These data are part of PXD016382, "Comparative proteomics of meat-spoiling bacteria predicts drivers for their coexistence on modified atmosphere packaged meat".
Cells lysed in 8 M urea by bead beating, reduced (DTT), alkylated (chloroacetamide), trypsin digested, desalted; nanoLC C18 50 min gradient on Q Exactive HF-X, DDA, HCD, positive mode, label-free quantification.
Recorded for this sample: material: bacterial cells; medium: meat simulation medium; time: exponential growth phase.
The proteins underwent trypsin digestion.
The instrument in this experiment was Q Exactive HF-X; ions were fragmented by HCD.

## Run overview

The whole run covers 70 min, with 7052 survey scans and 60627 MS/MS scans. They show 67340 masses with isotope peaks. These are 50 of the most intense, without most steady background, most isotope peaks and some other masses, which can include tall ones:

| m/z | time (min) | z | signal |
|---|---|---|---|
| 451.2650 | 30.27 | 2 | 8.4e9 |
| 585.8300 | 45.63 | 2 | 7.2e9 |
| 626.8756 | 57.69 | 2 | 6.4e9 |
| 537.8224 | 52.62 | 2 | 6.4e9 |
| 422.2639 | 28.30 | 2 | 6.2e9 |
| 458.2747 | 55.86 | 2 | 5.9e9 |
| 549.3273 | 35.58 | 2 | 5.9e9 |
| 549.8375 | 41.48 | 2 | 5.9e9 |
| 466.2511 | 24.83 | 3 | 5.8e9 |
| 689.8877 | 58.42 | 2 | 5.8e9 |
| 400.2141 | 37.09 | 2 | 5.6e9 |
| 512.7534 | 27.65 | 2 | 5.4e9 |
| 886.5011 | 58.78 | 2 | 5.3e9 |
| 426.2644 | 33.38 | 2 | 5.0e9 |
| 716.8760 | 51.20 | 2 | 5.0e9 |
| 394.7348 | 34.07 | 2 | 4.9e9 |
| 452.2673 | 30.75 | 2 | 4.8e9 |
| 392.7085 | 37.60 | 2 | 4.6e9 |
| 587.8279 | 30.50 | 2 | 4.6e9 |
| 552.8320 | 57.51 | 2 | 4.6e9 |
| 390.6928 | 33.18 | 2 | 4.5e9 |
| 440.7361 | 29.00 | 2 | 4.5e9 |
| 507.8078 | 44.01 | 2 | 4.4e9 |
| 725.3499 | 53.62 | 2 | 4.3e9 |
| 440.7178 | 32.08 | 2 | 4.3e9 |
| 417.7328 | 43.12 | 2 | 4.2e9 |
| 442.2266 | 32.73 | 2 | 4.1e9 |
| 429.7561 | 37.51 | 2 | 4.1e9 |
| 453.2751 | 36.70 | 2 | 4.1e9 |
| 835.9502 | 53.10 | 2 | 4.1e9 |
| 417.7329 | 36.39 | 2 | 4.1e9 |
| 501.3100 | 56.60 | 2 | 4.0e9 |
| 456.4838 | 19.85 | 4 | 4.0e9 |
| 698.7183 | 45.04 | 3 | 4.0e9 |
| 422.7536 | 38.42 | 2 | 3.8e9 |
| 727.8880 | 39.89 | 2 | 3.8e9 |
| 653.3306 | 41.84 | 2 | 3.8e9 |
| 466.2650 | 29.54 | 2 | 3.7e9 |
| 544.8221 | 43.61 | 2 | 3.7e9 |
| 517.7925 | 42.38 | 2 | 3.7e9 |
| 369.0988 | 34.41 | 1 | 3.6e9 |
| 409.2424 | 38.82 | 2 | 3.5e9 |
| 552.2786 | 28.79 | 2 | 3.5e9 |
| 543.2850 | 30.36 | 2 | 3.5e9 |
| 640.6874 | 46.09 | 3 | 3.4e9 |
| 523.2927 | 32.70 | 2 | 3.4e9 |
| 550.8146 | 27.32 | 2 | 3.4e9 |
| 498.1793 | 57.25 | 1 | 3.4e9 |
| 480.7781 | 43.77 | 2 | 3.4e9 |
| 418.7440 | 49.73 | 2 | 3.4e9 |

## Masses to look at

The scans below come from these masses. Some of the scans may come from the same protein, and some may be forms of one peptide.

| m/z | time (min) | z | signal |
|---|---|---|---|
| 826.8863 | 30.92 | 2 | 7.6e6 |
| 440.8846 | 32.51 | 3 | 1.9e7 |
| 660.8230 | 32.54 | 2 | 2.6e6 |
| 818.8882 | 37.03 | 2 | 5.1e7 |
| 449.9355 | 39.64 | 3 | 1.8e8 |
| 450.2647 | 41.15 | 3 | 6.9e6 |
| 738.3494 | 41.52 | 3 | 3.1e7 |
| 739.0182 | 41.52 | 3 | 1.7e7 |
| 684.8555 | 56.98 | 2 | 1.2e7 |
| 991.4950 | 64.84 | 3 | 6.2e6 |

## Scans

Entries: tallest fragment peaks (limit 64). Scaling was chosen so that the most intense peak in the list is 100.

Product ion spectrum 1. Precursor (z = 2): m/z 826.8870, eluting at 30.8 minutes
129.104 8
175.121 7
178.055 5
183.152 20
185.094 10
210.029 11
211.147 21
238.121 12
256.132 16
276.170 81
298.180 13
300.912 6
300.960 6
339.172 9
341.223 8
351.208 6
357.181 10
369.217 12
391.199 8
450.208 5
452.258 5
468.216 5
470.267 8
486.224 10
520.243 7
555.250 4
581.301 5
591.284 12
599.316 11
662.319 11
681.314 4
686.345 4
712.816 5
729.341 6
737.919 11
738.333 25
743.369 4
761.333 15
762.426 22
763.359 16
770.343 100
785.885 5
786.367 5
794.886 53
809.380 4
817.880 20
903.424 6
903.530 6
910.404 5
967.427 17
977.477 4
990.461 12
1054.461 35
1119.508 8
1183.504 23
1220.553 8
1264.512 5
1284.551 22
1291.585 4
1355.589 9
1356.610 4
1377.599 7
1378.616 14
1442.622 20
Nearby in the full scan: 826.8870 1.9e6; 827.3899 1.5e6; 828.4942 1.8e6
Labelled peaks: y1 = 175.121, y2 = 276.170, y3 = 391.199, y4 = 520.243, y5 = 591.284, y6 = 662.319, y10 = 1054.461, y11 = 1183.504, y12 = 1284.551, y13 = 1355.589, y14 = 1442.622, y15 2+ = 770.343, b2 = 211.147, b3 = 298.180, b4 = 369.217, b5 = 470.267, b6 = 599.316, b14 = 1377.599, y14-H2O 2+ = 712.816, y15-H2O 2+ = 761.333, b4-H2O = 351.208, b5-H2O = 452.258, b6-H2O = 581.301, a2 = 183.152, a4 = 341.223, precursor-H2O 2+ = 817.880, internal PS = 185.094, internal PSA-H2O = 238.121, internal PSA = 256.132, internal PSAT = 357.181, internal PSATE = 486.224
Proposed sequence: IPSATEAGM[+31.9898]TAAEDTR
Conf.: 85%

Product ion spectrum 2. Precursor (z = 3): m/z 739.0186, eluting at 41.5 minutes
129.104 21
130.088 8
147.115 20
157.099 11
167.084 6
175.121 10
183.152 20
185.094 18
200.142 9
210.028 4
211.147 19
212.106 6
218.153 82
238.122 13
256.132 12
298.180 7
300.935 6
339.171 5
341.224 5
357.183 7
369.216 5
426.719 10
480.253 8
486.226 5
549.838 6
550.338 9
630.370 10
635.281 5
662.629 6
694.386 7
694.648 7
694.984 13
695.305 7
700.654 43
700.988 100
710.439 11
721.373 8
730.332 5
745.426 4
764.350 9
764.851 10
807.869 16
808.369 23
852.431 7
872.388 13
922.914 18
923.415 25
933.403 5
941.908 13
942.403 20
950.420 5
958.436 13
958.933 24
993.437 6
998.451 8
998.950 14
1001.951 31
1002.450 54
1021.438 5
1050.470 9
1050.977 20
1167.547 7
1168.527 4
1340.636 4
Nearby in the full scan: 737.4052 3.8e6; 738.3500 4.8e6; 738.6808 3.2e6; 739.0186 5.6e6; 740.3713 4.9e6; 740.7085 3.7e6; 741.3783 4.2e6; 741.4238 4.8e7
Labelled peaks: y1 = 147.115, y2 = 218.153, y4 = 480.253, y7 = 852.431, y7 2+ = 426.719, y10 = 1167.547, y15 2+ = 807.869, y16 2+ = 872.388, y17 2+ = 922.914, y18 2+ = 958.436, y19 2+ = 1001.951, y20 2+ = 1050.470, y20 3+ = 700.654, b2 = 211.147, b3 = 298.180, b4 = 369.216, b19 2+ = 998.451, y1-H2O = 129.104, y1-NH3 = 130.088, y2-H2O = 200.142, y19-NH3 2+ = 993.437, a2 = 183.152, a4 = 341.224, internal PSA-H2O = 238.122, internal PSA = 256.132, internal PSAT = 357.183, internal PSATE = 486.226, y20 3+ isotope = 700.988, y15 2+ isotope = 808.369, y17 2+ isotope = 923.415, y18 2+ isotope = 958.933, b19 2+ isotope = 998.950, y19 2+ isotope = 1002.450, y20 2+ isotope = 1050.977
Proposed sequence: IPSATEAGM[+15.9949]TAAEDTRDFDAK at M+2
Conf.: 99%

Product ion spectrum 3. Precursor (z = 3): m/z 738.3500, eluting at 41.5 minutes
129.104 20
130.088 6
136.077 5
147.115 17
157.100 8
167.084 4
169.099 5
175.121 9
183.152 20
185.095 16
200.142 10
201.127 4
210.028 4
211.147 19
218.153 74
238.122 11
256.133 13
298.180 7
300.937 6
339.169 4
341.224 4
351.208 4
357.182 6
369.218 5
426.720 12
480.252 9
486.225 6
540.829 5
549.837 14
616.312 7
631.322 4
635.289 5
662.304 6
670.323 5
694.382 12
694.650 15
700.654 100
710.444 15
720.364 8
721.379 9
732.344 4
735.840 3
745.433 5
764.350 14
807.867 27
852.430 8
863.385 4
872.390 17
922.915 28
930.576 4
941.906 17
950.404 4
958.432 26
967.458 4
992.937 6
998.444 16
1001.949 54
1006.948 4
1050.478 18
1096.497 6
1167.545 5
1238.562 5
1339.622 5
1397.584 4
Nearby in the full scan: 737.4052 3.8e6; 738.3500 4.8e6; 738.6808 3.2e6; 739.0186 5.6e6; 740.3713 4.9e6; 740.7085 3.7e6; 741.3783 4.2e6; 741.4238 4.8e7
Compared with scan 1, this peptide measures about 560.27 Da heavier. Shared peaks include scan 1's b2, b3 and b4. Shifted by that mass, divided by the ion's charge: scan 1's y15 2+ to 1050.478 (y20 2+ here).
Labelled peaks: y1 = 147.115, y2 = 218.153, y4 = 480.252, y7 = 852.430, y7 2+ = 426.720, y8 = 967.458, y9 = 1096.497, y10 = 1167.545, y12 = 1339.622, y12 2+ = 670.323, y15 2+ = 807.867, y16 2+ = 872.390, y17 2+ = 922.915, y18 2+ = 958.432, y19 2+ = 1001.949, y20 2+ = 1050.478, y20 3+ = 700.654, b2 = 211.147, b3 = 298.180, b4 = 369.218, b19 2+ = 998.444, y1-H2O = 129.104, y1-NH3 = 130.088, y2-H2O = 200.142, y2-NH3 = 201.127, y16-H2O 2+ = 863.385, y19-H2O 2+ = 992.937, b4-H2O = 351.208, a2 = 183.152, a4 = 341.224, precursor-H2O 3+ = 732.344, internal PS-CO = 157.100, internal PS-H2O = 167.084, internal PS = 185.095, internal PSA-H2O = 238.122, internal PSA = 256.133, internal PSAT = 357.182, internal PSATE = 486.225
Proposed sequence: IPSATEAGM[+15.9949]TAAEDTRDFDAK
Conf.: 99%

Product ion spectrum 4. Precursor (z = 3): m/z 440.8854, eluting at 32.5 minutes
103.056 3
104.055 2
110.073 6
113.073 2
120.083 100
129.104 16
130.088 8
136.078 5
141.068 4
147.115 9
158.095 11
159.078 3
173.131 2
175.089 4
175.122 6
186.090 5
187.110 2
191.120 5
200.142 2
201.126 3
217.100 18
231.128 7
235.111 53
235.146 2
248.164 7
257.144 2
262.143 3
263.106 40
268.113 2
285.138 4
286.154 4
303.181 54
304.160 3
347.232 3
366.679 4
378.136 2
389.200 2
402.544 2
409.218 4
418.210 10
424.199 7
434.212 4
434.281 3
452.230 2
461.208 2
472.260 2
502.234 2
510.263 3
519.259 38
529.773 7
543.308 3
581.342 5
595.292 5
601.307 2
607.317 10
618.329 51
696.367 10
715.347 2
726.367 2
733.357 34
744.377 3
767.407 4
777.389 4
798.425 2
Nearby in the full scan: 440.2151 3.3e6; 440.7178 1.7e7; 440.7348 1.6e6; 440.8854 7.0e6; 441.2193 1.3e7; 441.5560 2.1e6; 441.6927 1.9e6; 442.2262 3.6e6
Labelled peaks: y1 = 147.115, y2 = 262.143, y3 = 409.218, y4 = 510.263, y5 = 607.317, y5 2+ = 304.160, y6 = 744.377, y8 2+ = 472.260, y9 2+ = 529.773, y10 3+ = 402.544, b2 = 263.106, b3 = 378.136, y1-H2O = 129.104, y1-NH3 = 130.088, y6-H2O = 726.367, a2 = 235.111, internal AK = 200.142, internal DAKH = 452.230, internal PTFD = 461.208, imm. H = 110.073, imm. F = 120.083
Proposed sequence: DFDAKHPTFDK
Conf.: 99%
Probable second peptide in the scan: FDVTDQR, charge 2, m/z 440.72; its peaks: y1 = 175.122, y2 = 303.181, y3 = 418.210, y4 = 519.259, y5 = 618.329, y6 = 733.357

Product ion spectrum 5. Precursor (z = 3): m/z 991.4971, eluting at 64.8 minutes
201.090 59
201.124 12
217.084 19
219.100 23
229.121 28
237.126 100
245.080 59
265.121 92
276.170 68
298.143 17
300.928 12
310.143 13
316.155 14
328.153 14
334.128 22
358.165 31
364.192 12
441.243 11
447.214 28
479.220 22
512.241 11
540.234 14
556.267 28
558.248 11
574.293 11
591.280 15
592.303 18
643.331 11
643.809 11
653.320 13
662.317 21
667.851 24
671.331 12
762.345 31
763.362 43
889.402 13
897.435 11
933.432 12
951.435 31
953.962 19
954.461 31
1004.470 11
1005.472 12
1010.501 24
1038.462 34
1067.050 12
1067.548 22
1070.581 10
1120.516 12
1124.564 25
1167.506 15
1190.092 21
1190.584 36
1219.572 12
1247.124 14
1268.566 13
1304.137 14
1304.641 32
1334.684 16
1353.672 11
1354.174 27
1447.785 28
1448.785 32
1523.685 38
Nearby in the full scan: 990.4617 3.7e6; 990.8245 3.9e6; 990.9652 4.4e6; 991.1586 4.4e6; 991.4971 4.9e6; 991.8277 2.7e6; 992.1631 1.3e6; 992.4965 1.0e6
Labelled peaks: y2 = 276.170, y5 = 591.280, y6 = 662.317, y7 = 763.362, y10 = 1038.462, y11 = 1167.506, y12 = 1268.566, y15 = 1523.685, y15 2+ = 762.345, y18 2+ = 953.962, y19 2+ = 1010.501, y20 2+ = 1067.050, y21 2+ = 1124.564, y22 2+ = 1190.092, y24 2+ = 1304.137, y25 2+ = 1353.672, b2 = 265.121, b3 = 364.192, b4 = 479.220, b5 = 592.303, b11 = 1334.684, b11 2+ = 667.851, b12 = 1447.785, b22 2+ = 1190.584, b5-H2O = 574.293, a2 = 237.126, internal EA = 201.090, internal DL-CO = 201.124, internal DT = 217.084, internal DL = 229.121, internal ED = 245.080, y18 2+ isotope = 954.461, y20 2+ isotope = 1067.548, y24 2+ isotope = 1304.641, y25 2+ isotope = 1354.174, b12 isotope = 1448.785
Proposed sequence: TYVDLMDLLNRIPSATEAGM[+15.9949]TAAEDTR at M+2
Conf.: 99%

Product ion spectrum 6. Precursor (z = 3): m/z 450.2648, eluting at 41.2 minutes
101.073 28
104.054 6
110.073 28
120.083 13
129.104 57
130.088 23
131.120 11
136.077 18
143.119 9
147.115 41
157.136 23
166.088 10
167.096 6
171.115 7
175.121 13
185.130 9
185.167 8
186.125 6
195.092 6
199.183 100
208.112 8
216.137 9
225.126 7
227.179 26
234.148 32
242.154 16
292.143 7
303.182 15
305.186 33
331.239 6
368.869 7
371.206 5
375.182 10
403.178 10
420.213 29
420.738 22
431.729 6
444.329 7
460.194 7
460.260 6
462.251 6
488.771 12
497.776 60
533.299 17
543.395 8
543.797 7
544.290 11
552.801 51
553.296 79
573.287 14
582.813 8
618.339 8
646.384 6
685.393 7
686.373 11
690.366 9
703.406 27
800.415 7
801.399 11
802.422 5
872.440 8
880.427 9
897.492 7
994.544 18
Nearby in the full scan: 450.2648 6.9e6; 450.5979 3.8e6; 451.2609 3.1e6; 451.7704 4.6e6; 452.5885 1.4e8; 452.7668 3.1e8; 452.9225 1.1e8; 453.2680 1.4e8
Labelled peaks: y1 = 147.115, y2 = 234.148, y3 = 305.186, y4 = 420.213, y5 = 533.299, y6 = 646.384, y7 = 703.406, y8 2+ = 420.738, y9 = 897.492, y10 = 994.544, y10 2+ = 497.776, b2 = 227.179, y1-H2O = 129.104, y1-NH3 = 130.088, y2-H2O = 216.137, y7-H2O = 685.393, y10-H2O 2+ = 488.771, y11-H2O 2+ = 552.801, y11-NH3 2+ = 553.296, b7-NH3 = 686.373, a2 = 199.183, internal GI-CO = 143.119, internal GH-CO = 167.096, internal GI = 171.115, internal GH = 195.092, internal LQ = 242.154, internal PGH = 292.143, internal PGHGI = 462.251, imm. Q = 101.073, imm. H = 110.073
Proposed sequence: LLQPGHGILN[+0.9840]ASK
Conf.: 99%

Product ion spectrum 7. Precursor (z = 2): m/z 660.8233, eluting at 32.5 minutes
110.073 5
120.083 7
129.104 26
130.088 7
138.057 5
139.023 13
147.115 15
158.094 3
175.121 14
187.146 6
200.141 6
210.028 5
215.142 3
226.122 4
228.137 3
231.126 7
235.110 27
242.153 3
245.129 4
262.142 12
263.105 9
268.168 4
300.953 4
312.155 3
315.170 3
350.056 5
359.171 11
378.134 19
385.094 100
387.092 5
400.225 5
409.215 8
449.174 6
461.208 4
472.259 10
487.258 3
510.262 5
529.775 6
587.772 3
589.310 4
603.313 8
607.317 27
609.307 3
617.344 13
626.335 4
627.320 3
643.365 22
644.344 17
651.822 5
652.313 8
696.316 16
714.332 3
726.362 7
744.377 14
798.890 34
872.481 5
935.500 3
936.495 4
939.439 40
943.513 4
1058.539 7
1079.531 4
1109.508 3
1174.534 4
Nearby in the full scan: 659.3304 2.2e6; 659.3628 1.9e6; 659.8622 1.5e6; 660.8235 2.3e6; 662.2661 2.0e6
The same neutral mass as scan 4, at another charge and at about the same time. Shared peaks include that scan's y1, y2, y3, y4, y5, y6, y8 2+ and y9 2+.
Labelled peaks: y1 = 147.115, y2 = 262.142, y3 = 409.215, y4 = 510.262, y5 = 607.317, y6 = 744.377, y7 = 872.481, y8 = 943.513, y8 2+ = 472.259, y9 = 1058.539, y9 2+ = 529.775, y10 2+ = 603.313, b2 = 263.105, b3 = 378.134, b4 = 449.174, b6 = 714.332, b10 = 1174.534, b10 2+ = 587.772, y1-H2O = 129.104, y1-NH3 = 130.088, y5-H2O = 589.310, y6-H2O = 726.362, b6-H2O = 696.316, a2 = 235.110, precursor-H2O 2+ = 651.822, precursor-NH3 2+ = 652.313, internal DAK = 315.170, internal PTFD = 461.208, imm. H = 110.073, imm. F = 120.083
Proposed sequence: DFDAKHPTFDK
Conf.: 99%

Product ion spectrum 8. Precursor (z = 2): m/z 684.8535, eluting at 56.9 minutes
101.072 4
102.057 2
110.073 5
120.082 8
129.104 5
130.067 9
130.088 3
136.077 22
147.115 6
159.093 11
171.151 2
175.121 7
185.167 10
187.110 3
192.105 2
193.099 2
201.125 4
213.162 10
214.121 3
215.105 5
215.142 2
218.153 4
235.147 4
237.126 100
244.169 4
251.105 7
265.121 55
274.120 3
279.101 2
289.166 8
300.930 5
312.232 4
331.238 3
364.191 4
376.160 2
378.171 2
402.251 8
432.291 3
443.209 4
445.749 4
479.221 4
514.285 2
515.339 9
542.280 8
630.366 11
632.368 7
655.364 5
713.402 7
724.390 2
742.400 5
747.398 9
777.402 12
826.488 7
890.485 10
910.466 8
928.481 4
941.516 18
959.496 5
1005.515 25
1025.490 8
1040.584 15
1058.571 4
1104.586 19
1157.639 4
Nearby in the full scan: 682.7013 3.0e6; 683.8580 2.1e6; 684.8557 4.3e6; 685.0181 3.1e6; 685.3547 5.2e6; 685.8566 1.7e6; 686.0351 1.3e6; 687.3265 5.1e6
Labelled peaks: y1 = 175.121, y2 = 289.166, y3 = 402.251, y4 = 515.339, y5 = 630.366, y6 = 777.402, y7 = 890.485, y7 2+ = 445.749, y8 = 1005.515, y9 = 1104.586, b2 = 265.121, b3 = 364.191, b4 = 479.221, y6-CH4SO = 713.402, y7-CH4SO = 826.488, y8-CH4SO = 941.516, y9-CH4SO = 1040.584, a2 = 237.126, internal VD-CO = 187.110, internal VD = 215.105, internal DLM[+15.9949] = 376.160, internal YVD = 378.171, imm. Y = 136.077
Proposed sequence: TYVDLM[+15.9949]DLLNR
Conf.: 99%

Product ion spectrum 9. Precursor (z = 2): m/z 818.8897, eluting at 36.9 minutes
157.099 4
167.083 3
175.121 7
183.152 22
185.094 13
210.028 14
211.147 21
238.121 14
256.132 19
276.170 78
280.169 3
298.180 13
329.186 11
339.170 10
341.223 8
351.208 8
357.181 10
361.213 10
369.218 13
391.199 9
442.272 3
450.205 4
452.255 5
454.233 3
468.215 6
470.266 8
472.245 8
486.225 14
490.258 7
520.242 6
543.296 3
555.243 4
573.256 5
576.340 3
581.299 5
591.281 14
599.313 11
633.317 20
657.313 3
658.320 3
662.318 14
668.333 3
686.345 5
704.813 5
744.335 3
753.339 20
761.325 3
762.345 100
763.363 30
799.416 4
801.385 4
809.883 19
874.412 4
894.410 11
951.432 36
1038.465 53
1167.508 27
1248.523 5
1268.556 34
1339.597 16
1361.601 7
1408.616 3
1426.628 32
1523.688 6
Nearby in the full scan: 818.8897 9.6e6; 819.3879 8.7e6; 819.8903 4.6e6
Relative to scan 3, this peptide measures about 576.26 Da lighter. Recurring here: that scan's b2, b3 and b4. Moved by the same mass: that scan's y7 to 276.170 (y2 here), y8 to 391.199 (y3 here), y9 to 520.242 (y4 here), y10 to 591.281 (y5 here), y12 to 763.363 (y7 here).
Labelled peaks: y1 = 175.121, y2 = 276.170, y3 = 391.199, y4 = 520.242, y5 = 591.281, y6 = 662.318, y7 = 763.363, y10 = 1038.465, y11 = 1167.508, y12 = 1268.556, y13 = 1339.597, y14 = 1426.628, y15 = 1523.688, y15 2+ = 762.345, b2 = 211.147, b3 = 298.180, b4 = 369.218, b5 = 470.266, b6 = 599.313, b9 = 874.412, b14 = 1361.601, y14-H2O = 1408.616, y14-H2O 2+ = 704.813, y15-H2O 2+ = 753.339, b3-H2O = 280.169, b4-H2O = 351.208, b5-H2O = 452.255, b6-H2O = 581.299, a2 = 183.152, a4 = 341.223, a5 = 442.272, precursor-H2O 2+ = 809.883, internal PS-CO = 157.099, internal PS-H2O = 167.083, internal PS = 185.094, internal PSA-H2O = 238.121, internal PSA = 256.132, internal PSAT = 357.181, internal PSATE = 486.225
Proposed sequence: IPSATEAGM[+15.9949]TAAEDTR
Conf.: 99%

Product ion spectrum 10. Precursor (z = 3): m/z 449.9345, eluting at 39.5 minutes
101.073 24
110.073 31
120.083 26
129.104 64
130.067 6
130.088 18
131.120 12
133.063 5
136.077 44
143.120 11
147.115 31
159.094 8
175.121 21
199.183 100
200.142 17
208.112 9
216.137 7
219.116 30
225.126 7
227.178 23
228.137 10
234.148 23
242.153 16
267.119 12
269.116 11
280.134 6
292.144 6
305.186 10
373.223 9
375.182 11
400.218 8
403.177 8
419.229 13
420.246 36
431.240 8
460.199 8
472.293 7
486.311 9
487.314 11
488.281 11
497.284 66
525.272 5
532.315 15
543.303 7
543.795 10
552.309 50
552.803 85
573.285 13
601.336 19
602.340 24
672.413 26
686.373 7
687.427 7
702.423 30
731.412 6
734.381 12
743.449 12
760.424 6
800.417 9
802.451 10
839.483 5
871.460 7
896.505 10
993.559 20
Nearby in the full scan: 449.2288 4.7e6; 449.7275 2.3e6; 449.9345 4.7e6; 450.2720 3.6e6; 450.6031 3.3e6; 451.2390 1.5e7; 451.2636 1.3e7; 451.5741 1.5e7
Against scan 6, this peptide measures about 0.99 Da lighter. Recurring here: that scan's b2, y1, y2 and y3. Shifted by that mass, divided by the ion's charge: that scan's y4 to 419.229, y5 to 532.315, y7 to 702.423, y8 2+ to 420.246, y9 to 896.505.
Labelled peaks: y1 = 147.115, y2 = 234.148, y3 = 305.186, y4 = 419.229, y5 = 532.315, y7 = 702.423, y8 = 839.483, y8 2+ = 420.246, y9 = 896.505, y10 = 993.559, y10 2+ = 497.284, b2 = 227.178, y1-H2O = 129.104, y1-NH3 = 130.088, y2-H2O = 216.137, y10-H2O 2+ = 488.281, y11-H2O 2+ = 552.309, y11-NH3 2+ = 552.803, b7-NH3 = 686.373, a2 = 199.183, internal LN-CO = 200.142, internal LN = 228.137, internal LQ = 242.153, internal PGH = 292.144, imm. Q = 101.073, imm. H = 110.073
Proposed sequence: LLQPGHGILNASK
Conf.: 99%

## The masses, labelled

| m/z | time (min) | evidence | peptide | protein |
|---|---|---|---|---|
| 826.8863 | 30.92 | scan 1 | IPSATEAGM[+31.9898]TAAEDTR | Oleate hydratase (A0ABM9V284) |
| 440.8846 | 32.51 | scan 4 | DFDAKHPTFDK | Oleate hydratase (A0ABM9V284) |
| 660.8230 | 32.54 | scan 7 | DFDAKHPTFDK | Oleate hydratase (A0ABM9V284) |
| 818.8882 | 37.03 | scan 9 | IPSATEAGM[+15.9949]TAAEDTR | Oleate hydratase (A0ABM9V284) |
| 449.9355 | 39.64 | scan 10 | LLQPGHGILNASK | Oleate hydratase (A0ABM9V284) |
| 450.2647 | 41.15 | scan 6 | LLQPGHGILN[+0.9840]ASK | Oleate hydratase (A0ABM9V284) |
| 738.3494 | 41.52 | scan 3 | IPSATEAGM[+15.9949]TAAEDTRDFDAK | Oleate hydratase (A0ABM9V284) |
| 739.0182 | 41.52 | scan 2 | IPSATEAGM[+15.9949]TAAEDTRDFDAK at M+2 | Oleate hydratase (A0ABM9V284) |
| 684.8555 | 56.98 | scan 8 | TYVDLM[+15.9949]DLLNR | Oleate hydratase (A0ABM9V284) |
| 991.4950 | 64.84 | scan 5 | TYVDLMDLLNRIPSATEAGM[+15.9949]TAAEDTR at M+2 | Oleate hydratase (A0ABM9V284) |

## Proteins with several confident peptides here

- Scans 1, 2, 3, 4, 5, 6, 7, 8, 9 and 10: 6 peptides of Oleate hydratase (C122C_0395, A0ABM9V284). These scans cover residues 81-118 and 121-133 of its 564 residues.